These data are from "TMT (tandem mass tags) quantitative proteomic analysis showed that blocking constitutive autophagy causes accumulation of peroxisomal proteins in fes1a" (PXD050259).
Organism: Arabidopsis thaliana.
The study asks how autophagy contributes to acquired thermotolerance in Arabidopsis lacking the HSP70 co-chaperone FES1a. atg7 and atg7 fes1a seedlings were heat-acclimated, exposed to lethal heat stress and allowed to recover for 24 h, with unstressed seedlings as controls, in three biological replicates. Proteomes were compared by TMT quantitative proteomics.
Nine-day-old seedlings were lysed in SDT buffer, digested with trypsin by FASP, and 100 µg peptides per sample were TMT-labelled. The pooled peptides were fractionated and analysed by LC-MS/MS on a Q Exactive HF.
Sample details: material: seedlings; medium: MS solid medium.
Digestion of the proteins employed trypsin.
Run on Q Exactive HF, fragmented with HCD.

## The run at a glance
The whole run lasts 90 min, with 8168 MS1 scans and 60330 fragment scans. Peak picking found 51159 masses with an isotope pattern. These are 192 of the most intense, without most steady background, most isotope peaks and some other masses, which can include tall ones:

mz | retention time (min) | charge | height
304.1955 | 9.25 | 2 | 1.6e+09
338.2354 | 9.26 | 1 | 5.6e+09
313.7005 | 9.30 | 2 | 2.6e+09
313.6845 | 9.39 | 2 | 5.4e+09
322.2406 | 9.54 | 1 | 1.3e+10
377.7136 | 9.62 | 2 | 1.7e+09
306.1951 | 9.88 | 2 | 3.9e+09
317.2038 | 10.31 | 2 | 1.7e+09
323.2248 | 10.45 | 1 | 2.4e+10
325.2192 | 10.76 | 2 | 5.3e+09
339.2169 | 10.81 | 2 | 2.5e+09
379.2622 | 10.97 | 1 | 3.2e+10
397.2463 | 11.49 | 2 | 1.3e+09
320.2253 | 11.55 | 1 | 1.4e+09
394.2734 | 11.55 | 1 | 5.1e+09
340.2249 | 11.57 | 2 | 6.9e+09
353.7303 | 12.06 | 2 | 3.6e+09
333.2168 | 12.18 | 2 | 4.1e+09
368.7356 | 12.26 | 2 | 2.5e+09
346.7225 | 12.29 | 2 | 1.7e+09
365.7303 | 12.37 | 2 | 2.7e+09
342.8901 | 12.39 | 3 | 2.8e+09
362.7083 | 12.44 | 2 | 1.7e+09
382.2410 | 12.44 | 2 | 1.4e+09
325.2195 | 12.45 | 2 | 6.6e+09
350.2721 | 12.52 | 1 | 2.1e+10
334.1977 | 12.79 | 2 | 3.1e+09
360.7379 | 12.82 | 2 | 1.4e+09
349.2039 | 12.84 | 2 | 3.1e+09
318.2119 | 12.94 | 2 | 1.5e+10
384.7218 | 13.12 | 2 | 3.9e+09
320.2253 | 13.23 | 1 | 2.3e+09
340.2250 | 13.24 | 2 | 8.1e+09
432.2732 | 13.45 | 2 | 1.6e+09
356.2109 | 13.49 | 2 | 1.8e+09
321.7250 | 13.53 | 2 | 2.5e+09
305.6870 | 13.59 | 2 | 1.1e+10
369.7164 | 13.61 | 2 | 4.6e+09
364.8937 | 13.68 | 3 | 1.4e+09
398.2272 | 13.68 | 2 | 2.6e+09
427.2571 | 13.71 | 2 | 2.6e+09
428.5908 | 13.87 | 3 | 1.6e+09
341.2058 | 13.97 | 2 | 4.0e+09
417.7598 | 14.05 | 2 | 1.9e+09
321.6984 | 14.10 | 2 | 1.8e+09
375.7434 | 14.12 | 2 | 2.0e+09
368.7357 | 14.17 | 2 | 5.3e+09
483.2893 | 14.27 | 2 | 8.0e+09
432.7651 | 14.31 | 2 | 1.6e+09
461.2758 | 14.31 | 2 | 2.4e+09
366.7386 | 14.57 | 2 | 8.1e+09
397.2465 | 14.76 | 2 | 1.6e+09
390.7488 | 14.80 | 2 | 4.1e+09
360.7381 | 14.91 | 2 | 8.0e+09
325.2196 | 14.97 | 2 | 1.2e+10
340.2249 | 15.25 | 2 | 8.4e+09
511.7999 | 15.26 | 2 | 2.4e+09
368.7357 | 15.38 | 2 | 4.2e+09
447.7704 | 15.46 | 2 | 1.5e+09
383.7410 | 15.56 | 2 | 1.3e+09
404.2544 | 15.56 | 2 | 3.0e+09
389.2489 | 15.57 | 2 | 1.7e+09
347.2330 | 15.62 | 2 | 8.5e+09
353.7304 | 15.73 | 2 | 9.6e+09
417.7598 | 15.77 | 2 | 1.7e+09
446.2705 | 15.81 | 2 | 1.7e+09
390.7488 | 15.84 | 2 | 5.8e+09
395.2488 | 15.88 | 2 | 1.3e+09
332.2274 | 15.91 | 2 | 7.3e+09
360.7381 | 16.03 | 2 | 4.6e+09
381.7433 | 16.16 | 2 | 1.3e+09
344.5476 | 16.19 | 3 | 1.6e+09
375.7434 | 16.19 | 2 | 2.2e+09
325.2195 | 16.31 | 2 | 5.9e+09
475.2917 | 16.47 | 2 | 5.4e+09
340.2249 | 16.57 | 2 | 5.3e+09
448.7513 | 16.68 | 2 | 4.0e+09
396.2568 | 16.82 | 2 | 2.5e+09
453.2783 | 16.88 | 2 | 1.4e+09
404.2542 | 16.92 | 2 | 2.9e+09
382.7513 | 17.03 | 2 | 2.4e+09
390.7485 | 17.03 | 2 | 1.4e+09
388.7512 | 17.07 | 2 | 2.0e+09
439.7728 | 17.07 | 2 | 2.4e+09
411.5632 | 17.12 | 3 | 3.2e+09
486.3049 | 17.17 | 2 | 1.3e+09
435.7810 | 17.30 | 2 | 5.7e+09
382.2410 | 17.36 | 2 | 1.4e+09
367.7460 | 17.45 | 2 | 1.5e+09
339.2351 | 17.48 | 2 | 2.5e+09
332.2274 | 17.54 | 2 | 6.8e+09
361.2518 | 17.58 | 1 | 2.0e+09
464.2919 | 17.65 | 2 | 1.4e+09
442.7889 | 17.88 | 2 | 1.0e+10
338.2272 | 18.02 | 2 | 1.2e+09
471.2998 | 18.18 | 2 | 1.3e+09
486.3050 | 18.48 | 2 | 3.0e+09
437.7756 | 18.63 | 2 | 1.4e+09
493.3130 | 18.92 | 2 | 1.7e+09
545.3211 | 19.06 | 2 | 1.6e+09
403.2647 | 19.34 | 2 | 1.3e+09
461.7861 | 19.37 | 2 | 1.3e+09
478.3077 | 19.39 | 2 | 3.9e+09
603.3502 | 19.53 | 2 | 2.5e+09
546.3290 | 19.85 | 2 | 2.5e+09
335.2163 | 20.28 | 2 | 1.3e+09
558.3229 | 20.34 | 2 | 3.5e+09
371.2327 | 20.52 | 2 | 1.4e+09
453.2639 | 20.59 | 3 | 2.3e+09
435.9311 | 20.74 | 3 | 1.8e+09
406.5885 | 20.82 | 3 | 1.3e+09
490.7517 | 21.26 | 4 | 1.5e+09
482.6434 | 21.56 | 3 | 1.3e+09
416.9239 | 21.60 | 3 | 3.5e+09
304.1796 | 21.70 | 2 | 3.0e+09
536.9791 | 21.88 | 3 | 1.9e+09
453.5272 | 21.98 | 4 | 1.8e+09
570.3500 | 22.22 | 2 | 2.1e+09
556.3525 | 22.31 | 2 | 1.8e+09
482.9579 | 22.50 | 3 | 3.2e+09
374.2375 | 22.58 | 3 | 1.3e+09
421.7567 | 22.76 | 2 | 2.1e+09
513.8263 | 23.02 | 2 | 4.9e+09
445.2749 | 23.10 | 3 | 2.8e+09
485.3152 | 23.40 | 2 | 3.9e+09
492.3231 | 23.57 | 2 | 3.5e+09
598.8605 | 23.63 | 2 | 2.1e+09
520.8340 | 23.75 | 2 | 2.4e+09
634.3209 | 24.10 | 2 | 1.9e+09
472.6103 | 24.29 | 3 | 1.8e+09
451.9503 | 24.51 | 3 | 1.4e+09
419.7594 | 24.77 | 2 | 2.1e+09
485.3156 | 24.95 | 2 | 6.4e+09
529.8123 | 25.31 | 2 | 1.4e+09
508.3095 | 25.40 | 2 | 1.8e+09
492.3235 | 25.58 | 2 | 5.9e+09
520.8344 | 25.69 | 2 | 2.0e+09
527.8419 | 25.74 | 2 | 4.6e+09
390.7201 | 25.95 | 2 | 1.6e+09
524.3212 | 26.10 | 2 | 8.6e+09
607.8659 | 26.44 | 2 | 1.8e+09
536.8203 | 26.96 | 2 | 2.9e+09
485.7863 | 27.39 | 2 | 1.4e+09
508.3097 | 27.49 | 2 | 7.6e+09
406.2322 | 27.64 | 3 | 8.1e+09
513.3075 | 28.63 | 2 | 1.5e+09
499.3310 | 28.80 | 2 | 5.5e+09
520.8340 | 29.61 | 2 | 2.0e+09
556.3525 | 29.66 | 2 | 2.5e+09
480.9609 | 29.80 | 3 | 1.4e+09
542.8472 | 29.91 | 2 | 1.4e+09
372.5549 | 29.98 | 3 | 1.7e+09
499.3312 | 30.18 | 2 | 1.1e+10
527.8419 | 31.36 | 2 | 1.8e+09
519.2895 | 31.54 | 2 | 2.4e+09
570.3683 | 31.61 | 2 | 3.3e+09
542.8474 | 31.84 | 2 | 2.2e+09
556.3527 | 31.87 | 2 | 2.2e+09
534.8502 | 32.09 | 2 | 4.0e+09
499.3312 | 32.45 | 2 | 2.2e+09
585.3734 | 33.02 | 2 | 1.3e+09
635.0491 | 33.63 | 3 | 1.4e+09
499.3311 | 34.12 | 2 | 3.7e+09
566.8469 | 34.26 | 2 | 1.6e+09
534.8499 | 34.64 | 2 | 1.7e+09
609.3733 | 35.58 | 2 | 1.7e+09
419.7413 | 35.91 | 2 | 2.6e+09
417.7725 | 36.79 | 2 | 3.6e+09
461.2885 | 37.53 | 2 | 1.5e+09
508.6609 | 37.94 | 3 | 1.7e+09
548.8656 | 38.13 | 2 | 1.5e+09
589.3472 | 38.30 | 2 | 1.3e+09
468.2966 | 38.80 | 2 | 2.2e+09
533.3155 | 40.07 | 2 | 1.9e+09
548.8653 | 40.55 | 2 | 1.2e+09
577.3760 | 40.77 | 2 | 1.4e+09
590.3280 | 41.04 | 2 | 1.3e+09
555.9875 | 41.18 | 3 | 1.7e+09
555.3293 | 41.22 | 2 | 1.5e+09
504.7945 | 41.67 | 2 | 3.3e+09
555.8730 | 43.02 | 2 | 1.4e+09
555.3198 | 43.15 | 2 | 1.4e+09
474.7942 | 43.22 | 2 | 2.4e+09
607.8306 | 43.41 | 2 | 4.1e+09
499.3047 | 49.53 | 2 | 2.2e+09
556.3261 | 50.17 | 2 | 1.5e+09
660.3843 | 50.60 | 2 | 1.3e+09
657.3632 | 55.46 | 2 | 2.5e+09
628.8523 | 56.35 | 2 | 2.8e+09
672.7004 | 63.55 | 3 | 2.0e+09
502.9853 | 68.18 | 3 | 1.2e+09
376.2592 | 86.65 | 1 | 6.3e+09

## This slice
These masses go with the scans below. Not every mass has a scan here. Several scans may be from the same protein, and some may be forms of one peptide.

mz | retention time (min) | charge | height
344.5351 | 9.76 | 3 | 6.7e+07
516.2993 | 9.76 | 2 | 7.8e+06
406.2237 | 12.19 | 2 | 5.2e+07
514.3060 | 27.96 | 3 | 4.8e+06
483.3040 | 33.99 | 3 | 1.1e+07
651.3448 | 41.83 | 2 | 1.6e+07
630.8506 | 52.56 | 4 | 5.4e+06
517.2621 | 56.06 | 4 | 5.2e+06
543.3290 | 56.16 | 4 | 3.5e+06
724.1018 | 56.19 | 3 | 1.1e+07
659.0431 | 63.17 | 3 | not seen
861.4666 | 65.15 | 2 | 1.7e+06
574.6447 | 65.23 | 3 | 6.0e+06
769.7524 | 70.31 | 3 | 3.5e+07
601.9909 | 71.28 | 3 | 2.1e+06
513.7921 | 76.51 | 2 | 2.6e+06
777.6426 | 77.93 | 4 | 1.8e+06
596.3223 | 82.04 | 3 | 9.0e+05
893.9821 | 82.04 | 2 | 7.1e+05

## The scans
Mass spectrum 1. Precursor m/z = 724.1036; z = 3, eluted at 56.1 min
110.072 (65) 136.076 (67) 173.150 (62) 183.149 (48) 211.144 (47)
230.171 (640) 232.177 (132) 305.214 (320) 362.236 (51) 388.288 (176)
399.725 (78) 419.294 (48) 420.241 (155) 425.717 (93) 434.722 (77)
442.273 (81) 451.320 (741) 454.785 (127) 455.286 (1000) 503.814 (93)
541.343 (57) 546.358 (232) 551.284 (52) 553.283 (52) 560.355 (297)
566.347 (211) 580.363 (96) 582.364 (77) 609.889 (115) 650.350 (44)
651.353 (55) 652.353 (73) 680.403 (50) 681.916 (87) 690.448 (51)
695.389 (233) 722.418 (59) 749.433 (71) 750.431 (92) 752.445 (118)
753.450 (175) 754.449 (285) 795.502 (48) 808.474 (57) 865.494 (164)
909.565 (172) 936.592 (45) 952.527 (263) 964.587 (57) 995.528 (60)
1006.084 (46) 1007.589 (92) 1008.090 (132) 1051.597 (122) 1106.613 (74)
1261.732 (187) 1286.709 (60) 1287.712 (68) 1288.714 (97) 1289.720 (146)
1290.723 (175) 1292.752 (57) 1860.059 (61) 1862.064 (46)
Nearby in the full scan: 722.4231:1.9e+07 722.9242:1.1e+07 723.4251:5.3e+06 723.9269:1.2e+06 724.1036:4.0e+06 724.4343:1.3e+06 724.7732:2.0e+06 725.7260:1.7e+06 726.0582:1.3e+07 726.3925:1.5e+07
Matches:
1) [TMTpro]-GK[TMTpro]DPIVSGIEDK[TMTpro], near certain, 99%
Protein: Probable prolyl 4-hydroxylase 4 (P4H4, Q8LAN3) (or a close relative)
Fragment annotation:
int. PI-CO: 183.149
int. PI: 211.144
tag ion: 305.214
b1+: 362.236
y1+: 451.320
b3++: 455.286
b4++: 503.814
b5++: 560.355
y2+: 566.347
b6++: 609.889
b8++: 681.916
y3+: 695.389
y4+: 808.474
y5+: 865.494
b3+: 909.565
y6+: 952.527
y7+: 1051.597
y9+: 1261.732

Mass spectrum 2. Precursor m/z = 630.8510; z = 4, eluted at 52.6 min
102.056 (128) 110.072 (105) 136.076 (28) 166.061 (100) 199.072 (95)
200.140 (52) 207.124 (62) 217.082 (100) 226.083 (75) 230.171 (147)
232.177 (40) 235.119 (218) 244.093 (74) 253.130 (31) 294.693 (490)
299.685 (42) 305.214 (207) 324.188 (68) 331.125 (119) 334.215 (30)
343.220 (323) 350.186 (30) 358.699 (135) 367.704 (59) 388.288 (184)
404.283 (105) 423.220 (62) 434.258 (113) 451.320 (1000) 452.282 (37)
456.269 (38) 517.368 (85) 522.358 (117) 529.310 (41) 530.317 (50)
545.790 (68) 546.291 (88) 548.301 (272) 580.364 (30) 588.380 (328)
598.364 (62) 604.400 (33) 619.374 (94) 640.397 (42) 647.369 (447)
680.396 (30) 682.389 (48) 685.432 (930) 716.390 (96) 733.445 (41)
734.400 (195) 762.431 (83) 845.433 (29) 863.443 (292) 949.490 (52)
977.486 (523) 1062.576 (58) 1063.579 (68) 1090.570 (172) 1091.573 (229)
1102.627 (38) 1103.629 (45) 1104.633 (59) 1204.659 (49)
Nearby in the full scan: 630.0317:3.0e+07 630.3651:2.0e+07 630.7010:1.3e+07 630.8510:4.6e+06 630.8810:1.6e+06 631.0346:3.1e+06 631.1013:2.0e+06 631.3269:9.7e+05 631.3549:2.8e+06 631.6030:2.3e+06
Matches:
1) [TMTpro]-VLSENK[TMTpro]EDLSDC[Carbamidomethyl]AK[TMTpro], near certain, 99%
Protein: Probable prolyl 4-hydroxylase 4 (P4H4, Q8LAN3)
Fragment annotation:
immonium E: 102.056
tag ion: 305.214
b1+: 404.283
y1+: 451.320
b2+: 517.368
y2+: 522.358
b3+: 604.400
b6++: 640.397
y3+: 682.389
b4+: 733.445
b8++: 762.431
Apparently also in the isolation window: [TMTpro]-ENVSENLIPHK[TMTpro]/3 at m/z 630.03, with b2+ 548.301, y2+ 588.380, b3+ 647.369, y3+ 685.432, b4+ 734.400, b5+ 863.443, b6+ 977.486, b7+ 1090.570

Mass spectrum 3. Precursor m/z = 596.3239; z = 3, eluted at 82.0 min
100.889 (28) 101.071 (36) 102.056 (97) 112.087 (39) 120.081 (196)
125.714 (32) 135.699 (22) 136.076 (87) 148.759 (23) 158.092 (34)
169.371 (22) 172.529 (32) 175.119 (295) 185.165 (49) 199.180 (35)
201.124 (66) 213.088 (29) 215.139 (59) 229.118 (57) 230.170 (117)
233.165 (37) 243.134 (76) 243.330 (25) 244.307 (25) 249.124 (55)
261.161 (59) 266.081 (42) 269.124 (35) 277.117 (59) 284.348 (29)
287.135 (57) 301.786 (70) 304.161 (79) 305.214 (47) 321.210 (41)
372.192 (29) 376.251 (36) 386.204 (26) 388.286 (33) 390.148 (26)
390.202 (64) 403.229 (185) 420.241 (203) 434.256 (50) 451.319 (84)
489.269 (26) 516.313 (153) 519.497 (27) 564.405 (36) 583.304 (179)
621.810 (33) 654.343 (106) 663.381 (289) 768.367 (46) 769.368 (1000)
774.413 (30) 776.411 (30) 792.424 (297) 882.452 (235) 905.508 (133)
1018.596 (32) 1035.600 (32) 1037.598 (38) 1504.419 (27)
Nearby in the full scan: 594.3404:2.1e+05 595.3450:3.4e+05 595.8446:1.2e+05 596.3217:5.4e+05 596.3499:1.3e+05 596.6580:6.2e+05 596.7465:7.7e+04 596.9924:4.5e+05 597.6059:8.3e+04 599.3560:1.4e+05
Matches:
1) [TMTpro]-DYADILEFLVER, near certain, 99%
Protein: Stearoyl-[acyl-carrier-protein] 9-desaturase 5, chloroplastic (S-ACP-DES5, Q9M879)
Fragment annotation:
immonium E: 102.056
immonium R-NH3: 112.087
immonium F: 120.081
immonium Y: 136.076
y1-NH3+: 158.092
y1+: 175.119
int. DI-CO: 201.124
int. LE-CO: 215.139
int. DI: 229.118
int. FL-CO: 233.165
int. LE: 243.134
int. EF-CO: 249.124
int. FL: 261.161
int. EF: 277.117
y2-NH3+: 287.135
y2+: 304.161
tag ion: 305.214
int. LEF-H2O: 372.192
y3-NH3+: 386.204
int. LEF: 390.202
y3+: 403.229
b1+: 420.241
int. EFLV: 489.269
y4+: 516.313
b2+: 583.304
b3+: 654.343
y5+: 663.381
b4+: 769.368
y6-H2O+: 774.413
y6+: 792.424
b5+: 882.452
y7+: 905.508
y8+: 1018.596

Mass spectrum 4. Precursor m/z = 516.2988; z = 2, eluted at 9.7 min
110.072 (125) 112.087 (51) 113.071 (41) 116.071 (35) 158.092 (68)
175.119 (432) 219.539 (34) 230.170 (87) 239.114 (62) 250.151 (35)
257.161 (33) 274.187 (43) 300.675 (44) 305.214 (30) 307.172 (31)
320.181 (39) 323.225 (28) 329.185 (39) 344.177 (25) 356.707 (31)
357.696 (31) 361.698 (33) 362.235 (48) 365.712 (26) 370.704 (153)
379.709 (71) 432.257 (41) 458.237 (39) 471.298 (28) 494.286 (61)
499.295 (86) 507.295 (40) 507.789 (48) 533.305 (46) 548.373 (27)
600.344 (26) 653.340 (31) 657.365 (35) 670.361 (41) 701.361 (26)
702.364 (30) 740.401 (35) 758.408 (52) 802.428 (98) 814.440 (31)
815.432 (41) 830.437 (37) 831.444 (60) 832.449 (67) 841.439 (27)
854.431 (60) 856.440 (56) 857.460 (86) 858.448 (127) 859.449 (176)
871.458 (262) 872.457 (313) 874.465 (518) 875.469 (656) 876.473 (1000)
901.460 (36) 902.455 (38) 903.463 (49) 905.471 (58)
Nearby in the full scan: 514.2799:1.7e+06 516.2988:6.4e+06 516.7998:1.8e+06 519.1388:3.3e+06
Matches:
1) [TMTpro]-GHTGTVR, near certain, 99%
Protein: DENN domain and WD repeat-containing protein SCD1 (SCD1, Q8RXA7)
Fragment annotation:
immonium H: 110.072
immonium R-NH3: 112.087
y1-NH3+: 158.092
y1+: 175.119
y2-NH3+: 257.161
y2+: 274.187
tag ion: 305.214
b4-H2O++: 320.181
b4++: 329.185
b1+: 362.235
b5-H2O++: 370.704
b5++: 379.709
y4+: 432.257
a2+: 471.298
b2+: 499.295
parent-H2O++: 507.295
parent-NH3++: 507.789
y5+: 533.305
b3+: 600.344
y6-NH3+: 653.340
b4+: 657.365
y6+: 670.361
b5-H2O+: 740.401
b5+: 758.408

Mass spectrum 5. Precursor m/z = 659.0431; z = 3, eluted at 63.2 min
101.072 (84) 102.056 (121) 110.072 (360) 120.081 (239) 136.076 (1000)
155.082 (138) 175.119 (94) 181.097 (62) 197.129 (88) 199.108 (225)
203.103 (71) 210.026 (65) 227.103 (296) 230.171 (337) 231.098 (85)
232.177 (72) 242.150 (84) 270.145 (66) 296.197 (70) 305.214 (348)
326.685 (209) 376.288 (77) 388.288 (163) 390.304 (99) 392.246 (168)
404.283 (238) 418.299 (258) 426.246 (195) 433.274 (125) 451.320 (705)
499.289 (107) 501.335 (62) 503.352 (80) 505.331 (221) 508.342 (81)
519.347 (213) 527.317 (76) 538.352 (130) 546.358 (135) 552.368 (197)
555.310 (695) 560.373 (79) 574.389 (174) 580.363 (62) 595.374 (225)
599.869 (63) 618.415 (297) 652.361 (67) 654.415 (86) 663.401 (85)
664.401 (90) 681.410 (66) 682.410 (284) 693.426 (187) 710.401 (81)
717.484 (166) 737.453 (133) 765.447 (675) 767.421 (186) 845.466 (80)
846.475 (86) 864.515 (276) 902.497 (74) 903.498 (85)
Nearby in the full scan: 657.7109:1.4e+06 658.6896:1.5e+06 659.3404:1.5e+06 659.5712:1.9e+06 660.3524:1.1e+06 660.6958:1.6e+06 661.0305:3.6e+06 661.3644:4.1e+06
Matches:
1) [TMTpro]-SYPIVLTEGDGSK[TMTpro] via the M+1 peak, near certain, 99%
Protein: DENN domain and WD repeat-containing protein SCD1 (SCD1, Q8RXA7)
Fragment annotation:
immonium E: 102.056
immonium Y: 136.076
tag ion: 305.214
b1+: 392.246
y1+: 451.320
a2+: 527.317
y2+: 538.352
b2+: 555.310
y3+: 595.374
b3+: 652.361
y4+: 710.401
a4+: 737.453
b4+: 765.447
y5+: 767.421
b5+: 864.515

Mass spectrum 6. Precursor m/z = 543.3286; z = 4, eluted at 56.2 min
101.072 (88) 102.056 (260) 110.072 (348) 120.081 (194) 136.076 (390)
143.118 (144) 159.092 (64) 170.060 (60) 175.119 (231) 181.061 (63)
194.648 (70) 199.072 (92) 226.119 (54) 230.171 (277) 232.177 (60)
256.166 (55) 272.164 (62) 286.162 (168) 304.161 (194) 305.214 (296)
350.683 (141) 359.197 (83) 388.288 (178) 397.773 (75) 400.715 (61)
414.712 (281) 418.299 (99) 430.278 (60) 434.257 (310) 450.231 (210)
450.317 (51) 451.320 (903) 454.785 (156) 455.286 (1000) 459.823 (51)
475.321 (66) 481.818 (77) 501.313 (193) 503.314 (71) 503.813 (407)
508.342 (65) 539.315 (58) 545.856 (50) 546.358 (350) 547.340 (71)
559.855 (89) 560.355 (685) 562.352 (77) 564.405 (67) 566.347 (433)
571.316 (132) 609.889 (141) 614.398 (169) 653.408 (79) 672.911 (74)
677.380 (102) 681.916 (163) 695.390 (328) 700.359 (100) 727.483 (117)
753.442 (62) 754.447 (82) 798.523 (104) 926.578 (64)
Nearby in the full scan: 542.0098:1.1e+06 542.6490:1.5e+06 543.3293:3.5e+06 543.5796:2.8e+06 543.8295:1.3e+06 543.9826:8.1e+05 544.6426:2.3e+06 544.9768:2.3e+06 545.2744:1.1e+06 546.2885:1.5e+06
The same neutral mass as scan 1, at another charge and at about the same time. Shared peaks include that scan's b3++, b4++, b5++, b6++, b8++, y1+, y2+ and y3+.
Matches:
1) [TMTpro]-GK[TMTpro]DPIVSGIEDK[TMTpro], near certain, 99%
Protein: Probable prolyl 4-hydroxylase 4 (P4H4, Q8LAN3) (or a close relative)
Fragment annotation:
immonium E: 102.056
tag ion: 305.214
b2++: 397.773
y1+: 451.320
b3++: 455.286
b4++: 503.813
b5++: 560.355
y2+: 566.347
b6++: 609.889
b7++: 653.408
b8-H2O++: 672.911
y3-H2O+: 677.380
b8++: 681.916
y3+: 695.390

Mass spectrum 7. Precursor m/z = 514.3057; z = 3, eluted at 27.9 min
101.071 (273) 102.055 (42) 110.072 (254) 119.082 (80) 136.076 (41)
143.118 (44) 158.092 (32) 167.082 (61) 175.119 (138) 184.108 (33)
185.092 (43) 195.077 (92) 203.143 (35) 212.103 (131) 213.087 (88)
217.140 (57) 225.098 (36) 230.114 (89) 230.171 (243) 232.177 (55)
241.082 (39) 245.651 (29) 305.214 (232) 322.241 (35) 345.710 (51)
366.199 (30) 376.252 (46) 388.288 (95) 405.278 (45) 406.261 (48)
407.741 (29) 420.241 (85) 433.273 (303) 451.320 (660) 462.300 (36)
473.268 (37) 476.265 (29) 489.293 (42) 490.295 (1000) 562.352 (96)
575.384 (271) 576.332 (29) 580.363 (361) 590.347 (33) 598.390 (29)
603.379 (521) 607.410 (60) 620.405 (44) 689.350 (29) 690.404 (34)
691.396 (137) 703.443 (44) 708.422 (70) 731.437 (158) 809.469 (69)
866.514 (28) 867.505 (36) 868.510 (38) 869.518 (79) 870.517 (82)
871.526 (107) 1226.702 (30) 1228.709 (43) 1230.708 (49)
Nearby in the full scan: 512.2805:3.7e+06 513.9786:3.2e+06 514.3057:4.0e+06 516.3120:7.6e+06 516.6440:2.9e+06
Matches:
1) [TMTpro]-QGLQTQEK[TMTpro] via the M+1 peak, near certain, 99%
Protein: Vacuolar protein sorting-associated protein 2 homolog 1 (VPS2.1, Q9SKI2)
Fragment annotation:
immonium Q: 101.071
immonium E: 102.055
int. QT-H2O: 212.103
int. QT: 230.114
tag ion: 305.214
y3-H2O++: 345.710
a1+: 405.278
b1+: 433.273
y1+: 451.320
a2+: 462.300
b2-NH3+: 473.268
b2+: 490.295
y2-H2O+: 562.352
a3+: 575.384
y2+: 580.363
b3+: 603.379
y3-H2O+: 690.404
y3-NH3+: 691.396
a4+: 703.443
y3+: 708.422
b4+: 731.437
y4+: 809.469

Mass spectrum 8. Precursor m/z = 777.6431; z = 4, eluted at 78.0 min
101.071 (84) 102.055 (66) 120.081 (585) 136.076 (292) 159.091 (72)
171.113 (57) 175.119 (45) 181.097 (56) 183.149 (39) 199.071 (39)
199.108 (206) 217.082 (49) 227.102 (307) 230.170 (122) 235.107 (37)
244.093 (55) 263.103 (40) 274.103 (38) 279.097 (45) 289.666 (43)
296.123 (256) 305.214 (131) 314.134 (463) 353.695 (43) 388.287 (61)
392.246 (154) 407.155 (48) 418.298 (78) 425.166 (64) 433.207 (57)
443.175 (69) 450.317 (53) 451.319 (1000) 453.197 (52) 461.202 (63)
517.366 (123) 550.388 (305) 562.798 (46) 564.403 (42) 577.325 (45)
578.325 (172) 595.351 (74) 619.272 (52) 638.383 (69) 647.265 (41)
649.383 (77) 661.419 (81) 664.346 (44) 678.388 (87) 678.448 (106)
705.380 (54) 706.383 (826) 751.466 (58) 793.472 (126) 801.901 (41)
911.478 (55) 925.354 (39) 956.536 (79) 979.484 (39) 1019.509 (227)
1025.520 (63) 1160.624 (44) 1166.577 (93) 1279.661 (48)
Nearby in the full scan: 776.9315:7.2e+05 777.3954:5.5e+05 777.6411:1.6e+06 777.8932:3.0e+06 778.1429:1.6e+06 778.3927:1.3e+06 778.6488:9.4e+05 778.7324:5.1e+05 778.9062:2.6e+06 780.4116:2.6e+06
Matches:
1) [TMTpro]-SWQPTDFLPEPESEGFYDQVK[TMTpro], near certain, 99%
Protein: Stearoyl-[acyl-carrier-protein] 9-desaturase 5, chloroplastic (S-ACP-DES5, Q9M879) (or a close relative)
Fragment annotation:
immonium Q: 101.071
immonium E: 102.055
immonium F: 120.081
immonium Y: 136.076
immonium W: 159.091
int. PT-CO: 171.113
int. PT-H2O: 181.097
int. TD-H2O: 199.071
int. PT: 199.108
int. TD: 217.082
int. PE: 227.102
int. DF-CO: 235.107
int. DQ: 244.093
int. DF: 263.103
int. SEG: 274.103
int. YD: 279.097
int. PTD-H2O: 296.123
tag ion: 305.214
int. PTD: 314.134
b1+: 392.246
int. YDQ: 407.155
int. EPES: 443.175
y1+: 451.319
int. PEPE: 453.197
int. PTDF: 461.202
y2+: 550.388
b2+: 578.325
int. PESEGF: 647.265
y3-NH3+: 661.419
a3+: 678.388
y3+: 678.448
b3+: 706.383
y4+: 793.472
y11++: 801.901
y5+: 956.536
b6+: 1019.509
y7+: 1160.624
b7+: 1166.577
b8+: 1279.661

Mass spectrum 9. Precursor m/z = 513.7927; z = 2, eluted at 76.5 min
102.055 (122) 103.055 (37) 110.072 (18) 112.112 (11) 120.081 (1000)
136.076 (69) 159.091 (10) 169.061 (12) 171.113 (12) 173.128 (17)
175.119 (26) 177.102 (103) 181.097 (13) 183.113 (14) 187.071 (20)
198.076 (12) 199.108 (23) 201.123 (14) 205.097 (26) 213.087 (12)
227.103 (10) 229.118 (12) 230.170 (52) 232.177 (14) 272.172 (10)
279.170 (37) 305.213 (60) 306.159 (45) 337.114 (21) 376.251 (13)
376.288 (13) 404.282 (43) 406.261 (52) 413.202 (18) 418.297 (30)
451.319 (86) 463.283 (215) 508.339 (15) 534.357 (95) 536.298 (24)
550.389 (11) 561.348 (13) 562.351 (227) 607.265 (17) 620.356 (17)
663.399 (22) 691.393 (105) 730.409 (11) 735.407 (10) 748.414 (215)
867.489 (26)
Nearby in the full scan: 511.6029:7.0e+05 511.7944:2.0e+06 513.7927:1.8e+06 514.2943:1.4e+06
Matches:
1) [TMTpro]-TGVEGFL, very likely, 90%
Protein: Mitochondrial metalloendopeptidase OMA1 (OMA1, Q9FLI5)
Fragment annotation:
immonium E: 102.055
immonium F: 120.081
int. EG-H2O: 169.061
int. GF-CO: 177.102
int. EG: 187.071
int. VE-CO: 201.123
int. GF: 205.097
int. VE: 229.118
y2+: 279.170
tag ion: 305.213
b1+: 406.261
b2+: 463.283
a3+: 534.357
b3+: 562.351
a4+: 663.399
b4+: 691.393
b5-H2O+: 730.409
b5+: 748.414

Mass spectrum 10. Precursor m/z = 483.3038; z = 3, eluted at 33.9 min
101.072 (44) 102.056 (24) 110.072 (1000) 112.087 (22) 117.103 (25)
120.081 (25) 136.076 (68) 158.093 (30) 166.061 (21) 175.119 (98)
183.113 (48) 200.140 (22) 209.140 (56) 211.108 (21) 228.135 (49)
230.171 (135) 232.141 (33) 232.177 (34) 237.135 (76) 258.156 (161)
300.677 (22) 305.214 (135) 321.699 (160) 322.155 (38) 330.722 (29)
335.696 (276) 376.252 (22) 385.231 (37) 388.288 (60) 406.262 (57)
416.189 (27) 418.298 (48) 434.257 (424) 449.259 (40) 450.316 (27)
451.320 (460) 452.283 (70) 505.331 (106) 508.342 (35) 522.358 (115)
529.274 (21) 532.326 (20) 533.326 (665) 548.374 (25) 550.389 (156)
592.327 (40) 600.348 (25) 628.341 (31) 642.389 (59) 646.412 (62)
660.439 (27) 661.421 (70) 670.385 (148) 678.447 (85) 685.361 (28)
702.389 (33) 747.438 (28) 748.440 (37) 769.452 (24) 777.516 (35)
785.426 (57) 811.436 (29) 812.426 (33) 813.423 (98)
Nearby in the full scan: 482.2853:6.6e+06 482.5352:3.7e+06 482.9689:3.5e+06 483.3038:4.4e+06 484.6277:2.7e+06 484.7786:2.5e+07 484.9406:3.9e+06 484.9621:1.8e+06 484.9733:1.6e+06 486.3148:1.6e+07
Matches:
1) [TMTpro]-EVHVQVK[TMTpro] via the M+1 peak, near certain, 99%
Protein: Stearoyl-[acyl-carrier-protein] 9-desaturase 5, chloroplastic (S-ACP-DES5, Q9M879)
Fragment annotation:
immonium Q: 101.072
immonium E: 102.056
immonium H: 110.072
int. VQ-CO: 200.140
int. VH-CO: 209.140
int. VQ: 228.135
int. VH: 237.135
tag ion: 305.214
b3++: 335.696
b4++: 385.231
a1+: 406.262
b1+: 434.257
b5++: 449.259
y1+: 451.320
a2+: 505.331
b2+: 533.326
y2+: 550.389
a3+: 642.389
y3-H2O+: 660.439
y3-NH3+: 661.421
b3+: 670.385
y3+: 678.447
b4+: 769.452
y4+: 777.516

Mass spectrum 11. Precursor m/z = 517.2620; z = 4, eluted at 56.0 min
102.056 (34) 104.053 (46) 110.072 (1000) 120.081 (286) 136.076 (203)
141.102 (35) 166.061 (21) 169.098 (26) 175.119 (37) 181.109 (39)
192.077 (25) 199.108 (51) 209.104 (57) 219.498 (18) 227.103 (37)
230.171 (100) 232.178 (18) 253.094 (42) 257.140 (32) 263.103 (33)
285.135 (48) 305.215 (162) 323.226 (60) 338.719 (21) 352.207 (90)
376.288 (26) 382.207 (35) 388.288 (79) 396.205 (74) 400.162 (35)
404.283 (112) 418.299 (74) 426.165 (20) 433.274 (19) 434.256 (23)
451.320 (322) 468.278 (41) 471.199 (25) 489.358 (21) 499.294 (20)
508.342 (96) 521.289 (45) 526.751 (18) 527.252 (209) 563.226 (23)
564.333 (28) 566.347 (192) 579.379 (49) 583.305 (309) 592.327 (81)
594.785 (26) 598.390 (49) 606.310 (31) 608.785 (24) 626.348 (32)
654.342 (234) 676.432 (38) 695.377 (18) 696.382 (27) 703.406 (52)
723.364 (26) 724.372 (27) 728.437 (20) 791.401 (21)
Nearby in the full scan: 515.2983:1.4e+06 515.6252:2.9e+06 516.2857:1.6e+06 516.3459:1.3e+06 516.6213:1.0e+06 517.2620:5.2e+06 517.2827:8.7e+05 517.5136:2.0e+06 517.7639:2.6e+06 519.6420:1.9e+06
Matches:
1) [TMTpro]-YDAHFDYFHDK[TMTpro], near certain, 99%
Protein: Probable prolyl 4-hydroxylase 4 (P4H4, Q8LAN3) (or a close relative)
Fragment annotation:
immonium H: 110.072
immonium F: 120.081
immonium Y: 136.076
int. AH-CO: 181.109
int. AH: 209.104
int. HD: 253.094
int. HF-CO: 257.140
int. FD: 263.103
int. HF: 285.135
tag ion: 305.215
y3++: 352.207
b4++: 396.205
int. HFD: 400.162
int. FDY: 426.165
y1+: 451.320
b1+: 468.278
int. DAHF: 471.199
b6++: 527.252
int. HFDY: 563.226
y2+: 566.347
b2+: 583.305
b7++: 608.785
a3+: 626.348
b3+: 654.342
y3+: 703.406
b4+: 791.401

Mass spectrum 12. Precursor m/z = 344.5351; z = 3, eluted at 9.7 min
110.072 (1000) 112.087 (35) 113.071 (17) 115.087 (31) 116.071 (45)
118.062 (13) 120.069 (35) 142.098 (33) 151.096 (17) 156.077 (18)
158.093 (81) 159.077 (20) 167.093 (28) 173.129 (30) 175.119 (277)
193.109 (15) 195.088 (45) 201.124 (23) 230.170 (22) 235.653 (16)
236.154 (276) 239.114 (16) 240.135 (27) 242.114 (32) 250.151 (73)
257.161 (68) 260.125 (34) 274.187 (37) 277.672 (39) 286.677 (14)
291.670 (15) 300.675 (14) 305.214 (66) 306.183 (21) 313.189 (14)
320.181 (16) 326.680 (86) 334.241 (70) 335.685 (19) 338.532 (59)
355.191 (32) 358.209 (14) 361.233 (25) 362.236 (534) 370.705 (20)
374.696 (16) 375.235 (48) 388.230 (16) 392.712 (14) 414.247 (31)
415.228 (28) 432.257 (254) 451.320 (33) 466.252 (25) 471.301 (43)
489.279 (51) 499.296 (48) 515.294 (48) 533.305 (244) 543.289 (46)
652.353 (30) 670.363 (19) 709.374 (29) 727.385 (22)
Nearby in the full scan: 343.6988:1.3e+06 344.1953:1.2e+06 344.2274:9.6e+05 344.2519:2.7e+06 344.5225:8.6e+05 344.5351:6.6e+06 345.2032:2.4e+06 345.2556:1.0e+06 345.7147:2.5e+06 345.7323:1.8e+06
Same neutral mass as scan 4, at another charge and at about the same time. Shared peaks include that scan's b1+, b2+, y1+, y2+, y4+, y5+ and y6+.
Matches:
1) [TMTpro]-GHTGTVR, near certain, 99%
Protein: DENN domain and WD repeat-containing protein SCD1 (SCD1, Q8RXA7)
Fragment annotation:
immonium H: 110.072
immonium R-NH3: 112.087
y1-NH3+: 158.093
int. TG: 159.077
int. TV-CO: 173.129
y1+: 175.119
int. TV: 201.124
int. HT: 239.114
int. TGT-H2O: 242.114
b2++: 250.151
y2-NH3+: 257.161
int. TGT: 260.125
y2+: 274.187
b3-H2O++: 291.670
b3++: 300.675
tag ion: 305.214
b4-H2O++: 320.181
y6-H2O++: 326.680
a1+: 334.241
y6++: 335.685
parent-H2O+++: 338.532
y3-NH3+: 358.209
b1+: 362.236
b5-H2O++: 370.705
y3+: 375.235
y4-H2O+: 414.247
y4-NH3+: 415.228
y4+: 432.257
a2+: 471.301
b2+: 499.296
y5-H2O+: 515.294
y5+: 533.305
y6-H2O+: 652.353
y6+: 670.363

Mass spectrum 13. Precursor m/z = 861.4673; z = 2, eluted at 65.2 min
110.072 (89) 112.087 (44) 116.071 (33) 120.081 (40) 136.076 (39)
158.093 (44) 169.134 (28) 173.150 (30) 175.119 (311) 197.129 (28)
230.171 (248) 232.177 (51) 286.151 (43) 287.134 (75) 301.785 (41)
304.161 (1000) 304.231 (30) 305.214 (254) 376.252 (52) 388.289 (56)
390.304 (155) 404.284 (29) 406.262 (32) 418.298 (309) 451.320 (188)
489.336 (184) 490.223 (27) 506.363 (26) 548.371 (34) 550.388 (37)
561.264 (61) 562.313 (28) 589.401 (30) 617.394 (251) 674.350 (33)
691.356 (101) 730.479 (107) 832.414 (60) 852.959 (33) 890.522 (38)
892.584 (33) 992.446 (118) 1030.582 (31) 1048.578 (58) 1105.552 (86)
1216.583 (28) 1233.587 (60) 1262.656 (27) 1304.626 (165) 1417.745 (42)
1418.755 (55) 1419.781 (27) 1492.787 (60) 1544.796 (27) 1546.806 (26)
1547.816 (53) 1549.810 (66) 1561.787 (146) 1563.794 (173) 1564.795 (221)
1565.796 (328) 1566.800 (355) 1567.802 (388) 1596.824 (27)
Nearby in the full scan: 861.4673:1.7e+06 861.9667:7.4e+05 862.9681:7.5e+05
Matches:
1) [TMTpro]-LAQIC[Carbamidomethyl]GTIAADER, near certain, 99%
Protein: Stearoyl-[acyl-carrier-protein] 9-desaturase 5, chloroplastic (S-ACP-DES5, Q9M879)
Fragment annotation:
immonium R-NH3: 112.087
y1-NH3+: 158.093
y1+: 175.119
y2-H2O+: 286.151
y2-NH3+: 287.134
y2+: 304.161
tag ion: 305.214
a1+: 390.304
b1+: 418.298
b2+: 489.336
y4+: 490.223
y5+: 561.264
a3+: 589.401
b3+: 617.394
y6+: 674.350
b4+: 730.479
y8+: 832.414
parent-NH3++: 852.959
y9+: 992.446
b7+: 1048.578
y11+: 1233.587
y12+: 1304.626
b11+: 1418.755
b12+: 1547.816

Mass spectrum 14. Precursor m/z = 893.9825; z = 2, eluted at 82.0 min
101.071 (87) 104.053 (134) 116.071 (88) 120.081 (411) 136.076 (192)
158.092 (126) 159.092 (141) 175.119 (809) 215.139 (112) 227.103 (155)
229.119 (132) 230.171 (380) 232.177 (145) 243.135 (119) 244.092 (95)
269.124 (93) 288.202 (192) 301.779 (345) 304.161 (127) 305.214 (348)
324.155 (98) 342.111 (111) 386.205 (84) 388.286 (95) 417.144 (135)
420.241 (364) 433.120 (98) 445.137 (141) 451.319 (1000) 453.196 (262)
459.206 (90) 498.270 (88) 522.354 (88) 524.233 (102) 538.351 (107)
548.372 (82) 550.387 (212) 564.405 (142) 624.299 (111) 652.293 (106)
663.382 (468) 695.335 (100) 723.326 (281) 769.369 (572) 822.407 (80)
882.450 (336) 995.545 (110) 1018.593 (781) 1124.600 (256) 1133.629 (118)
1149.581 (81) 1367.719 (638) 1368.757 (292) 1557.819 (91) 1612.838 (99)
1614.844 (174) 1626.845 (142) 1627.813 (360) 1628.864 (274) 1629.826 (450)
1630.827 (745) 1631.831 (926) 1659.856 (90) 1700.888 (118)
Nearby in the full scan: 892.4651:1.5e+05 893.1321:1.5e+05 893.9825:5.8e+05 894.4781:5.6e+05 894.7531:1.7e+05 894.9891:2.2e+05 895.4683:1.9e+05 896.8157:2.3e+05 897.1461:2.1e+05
The same neutral mass as scan 3, in a different charge state and at about the same time. The peaks in common include scan 3's b1+, b4+, b5+, y1+, y2+, y5+ and y8+.
Matches:
1) [TMTpro]-DYADILEFLVER, near certain, 99%
Protein: Stearoyl-[acyl-carrier-protein] 9-desaturase 5, chloroplastic (S-ACP-DES5, Q9M879)
Fragment annotation:
immonium F: 120.081
immonium Y: 136.076
y1-NH3+: 158.092
y1+: 175.119
y2+: 304.161
tag ion: 305.214
y3-NH3+: 386.205
b1+: 420.241
y5+: 663.382
b4+: 769.369
b5+: 882.450
b6+: 995.545
y8+: 1018.593
y9+: 1133.629
y11+: 1367.719
b11+: 1612.838

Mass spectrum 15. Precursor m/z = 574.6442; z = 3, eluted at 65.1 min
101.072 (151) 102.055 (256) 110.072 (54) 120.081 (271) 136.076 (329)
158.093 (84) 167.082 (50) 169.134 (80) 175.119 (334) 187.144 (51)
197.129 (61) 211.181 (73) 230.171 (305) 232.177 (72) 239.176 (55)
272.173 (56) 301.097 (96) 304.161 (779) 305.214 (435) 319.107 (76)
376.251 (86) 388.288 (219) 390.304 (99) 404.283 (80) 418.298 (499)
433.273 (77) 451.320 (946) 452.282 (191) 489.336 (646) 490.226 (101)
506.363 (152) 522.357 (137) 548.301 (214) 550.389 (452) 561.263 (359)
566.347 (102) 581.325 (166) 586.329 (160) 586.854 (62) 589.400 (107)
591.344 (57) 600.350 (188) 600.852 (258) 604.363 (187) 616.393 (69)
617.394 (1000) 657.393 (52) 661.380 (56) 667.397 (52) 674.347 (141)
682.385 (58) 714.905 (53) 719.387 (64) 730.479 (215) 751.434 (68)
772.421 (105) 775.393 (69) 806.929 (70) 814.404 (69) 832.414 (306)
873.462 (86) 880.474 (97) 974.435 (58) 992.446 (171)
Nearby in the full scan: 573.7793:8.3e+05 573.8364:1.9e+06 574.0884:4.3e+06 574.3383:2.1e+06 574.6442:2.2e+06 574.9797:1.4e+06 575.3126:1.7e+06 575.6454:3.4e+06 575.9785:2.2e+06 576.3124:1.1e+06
The same neutral mass as scan 13, at another charge and at about the same time. Shared peaks include that scan's b4+, y1+, y2+, y4+, y5+, y6+, y8+ and y9+.
Matches:
1) [TMTpro]-LAQIC[Carbamidomethyl]GTIAADER, near certain, 99%
Protein: Stearoyl-[acyl-carrier-protein] 9-desaturase 5, chloroplastic (S-ACP-DES5, Q9M879)
Fragment annotation:
immonium Q: 101.072
immonium E: 102.055
y1-NH3+: 158.093
y1+: 175.119
int. C[Carbamidomethyl]GT-H2O: 301.097
y2+: 304.161
tag ion: 305.214
int. C[Carbamidomethyl]GT: 319.107
a1+: 390.304
b1+: 418.298
b2+: 489.336
y4+: 490.226
y5+: 561.263
a3+: 589.400
b3+: 617.394
y6+: 674.347
b4+: 730.479
y7+: 775.393
y8-H2O+: 814.404
y8+: 832.414
y9-H2O+: 974.435
y9+: 992.446

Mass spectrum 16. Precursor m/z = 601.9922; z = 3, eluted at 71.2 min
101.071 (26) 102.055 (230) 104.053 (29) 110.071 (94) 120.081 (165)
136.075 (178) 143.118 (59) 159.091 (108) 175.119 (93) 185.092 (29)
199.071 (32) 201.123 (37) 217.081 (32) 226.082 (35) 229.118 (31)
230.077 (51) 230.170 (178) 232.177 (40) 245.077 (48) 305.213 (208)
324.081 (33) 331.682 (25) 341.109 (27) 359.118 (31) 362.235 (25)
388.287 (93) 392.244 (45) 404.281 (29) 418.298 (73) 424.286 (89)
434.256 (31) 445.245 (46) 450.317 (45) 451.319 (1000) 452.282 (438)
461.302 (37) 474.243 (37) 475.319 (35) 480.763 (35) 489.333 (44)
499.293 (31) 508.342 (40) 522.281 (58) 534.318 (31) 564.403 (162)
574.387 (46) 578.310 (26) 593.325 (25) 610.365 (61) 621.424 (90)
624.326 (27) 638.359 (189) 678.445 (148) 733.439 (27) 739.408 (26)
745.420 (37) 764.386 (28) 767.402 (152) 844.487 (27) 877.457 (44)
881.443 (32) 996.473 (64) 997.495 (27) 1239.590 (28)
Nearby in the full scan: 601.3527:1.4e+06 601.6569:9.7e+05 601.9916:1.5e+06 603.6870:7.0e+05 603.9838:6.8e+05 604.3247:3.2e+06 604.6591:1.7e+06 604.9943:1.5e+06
Matches:
1) [TMTpro]-FWENDEGGIK[TMTpro] via the M+1 peak, near certain, 99%
Protein: DENN domain and WD repeat-containing protein SCD1 (SCD1, Q8RXA7)
Fragment annotation:
immonium E: 102.055
immonium F: 120.081
immonium W: 159.091
int. DE-CO: 217.081
int. ND: 230.077
int. DE: 245.077
tag ion: 305.213
int. END-H2O: 341.109
int. END: 359.118
a1+: 424.286
y1+: 451.319
b1+: 452.282
y2+: 564.403
a2+: 610.365
y3+: 621.424
b2+: 638.359
y4+: 678.445
a3+: 739.408
b3+: 767.402
b4+: 881.443
b5+: 996.473

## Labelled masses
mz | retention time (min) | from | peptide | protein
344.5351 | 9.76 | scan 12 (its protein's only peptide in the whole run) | [TMTpro]-GHTGTVR | SCD1 (rests on one peptide)
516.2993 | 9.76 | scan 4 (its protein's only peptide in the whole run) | [TMTpro]-GHTGTVR | SCD1 (rests on one peptide)
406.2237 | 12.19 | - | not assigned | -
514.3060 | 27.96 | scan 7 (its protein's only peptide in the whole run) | [TMTpro]-QGLQTQEK[TMTpro] via the M+1 peak | VPS2.1 (rests on one peptide)
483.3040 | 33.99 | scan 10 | [TMTpro]-EVHVQVK[TMTpro] via the M+1 peak | S-ACP-DES5
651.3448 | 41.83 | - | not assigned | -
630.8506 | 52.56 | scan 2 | [TMTpro]-VLSENK[TMTpro]EDLSDC[Carbamidomethyl]AK[TMTpro] | P4H4
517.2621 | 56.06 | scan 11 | [TMTpro]-YDAHFDYFHDK[TMTpro] | P4H4 (or a close relative)
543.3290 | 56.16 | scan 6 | [TMTpro]-GK[TMTpro]DPIVSGIEDK[TMTpro] | P4H4 (or a close relative)
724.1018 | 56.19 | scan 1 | [TMTpro]-GK[TMTpro]DPIVSGIEDK[TMTpro] | P4H4 (or a close relative)
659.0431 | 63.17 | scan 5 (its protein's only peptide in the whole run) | [TMTpro]-SYPIVLTEGDGSK[TMTpro] via the M+1 peak | SCD1 (rests on one peptide)
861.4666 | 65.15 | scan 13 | [TMTpro]-LAQIC[Carbamidomethyl]GTIAADER | S-ACP-DES5
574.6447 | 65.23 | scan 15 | [TMTpro]-LAQIC[Carbamidomethyl]GTIAADER | S-ACP-DES5
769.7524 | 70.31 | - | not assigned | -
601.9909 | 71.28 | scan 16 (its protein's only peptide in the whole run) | [TMTpro]-FWENDEGGIK[TMTpro] via the M+1 peak | SCD1 (rests on one peptide)
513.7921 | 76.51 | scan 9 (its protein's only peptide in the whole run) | [TMTpro]-TGVEGFL | OMA1 (rests on one peptide)
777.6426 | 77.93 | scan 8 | [TMTpro]-SWQPTDFLPEPESEGFYDQVK[TMTpro] | S-ACP-DES5 (or a close relative)
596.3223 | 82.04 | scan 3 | [TMTpro]-DYADILEFLVER | S-ACP-DES5
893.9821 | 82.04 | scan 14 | [TMTpro]-DYADILEFLVER | S-ACP-DES5

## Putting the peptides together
- Scans 1, 2, 6 and 11: 3 peptides of Probable prolyl 4-hydroxylase 4 (P4H4, Q8LAN3). These scans cover residues 98-109, 135-145 and 183-196 of its 298 residues. 2 of the peptides could also come from a close relative.
- Scans 3, 8, 10, 13, 14 and 15: 4 peptides of Stearoyl-[acyl-carrier-protein] 9-desaturase 5, chloroplastic (S-ACP-DES5, Q9M879). These scans cover residues 55-61, 93-113, 250-262 and 328-339 of its 396 residues. 1 of the peptides could also come from a close relative.
- Scans 4, 5, 12 and 16: 3 peptides of DENN domain and WD repeat-containing protein SCD1 (SCD1, Q8RXA7). These scans cover residues 83-95, 897-903 and 1088-1097 of its 1187 residues.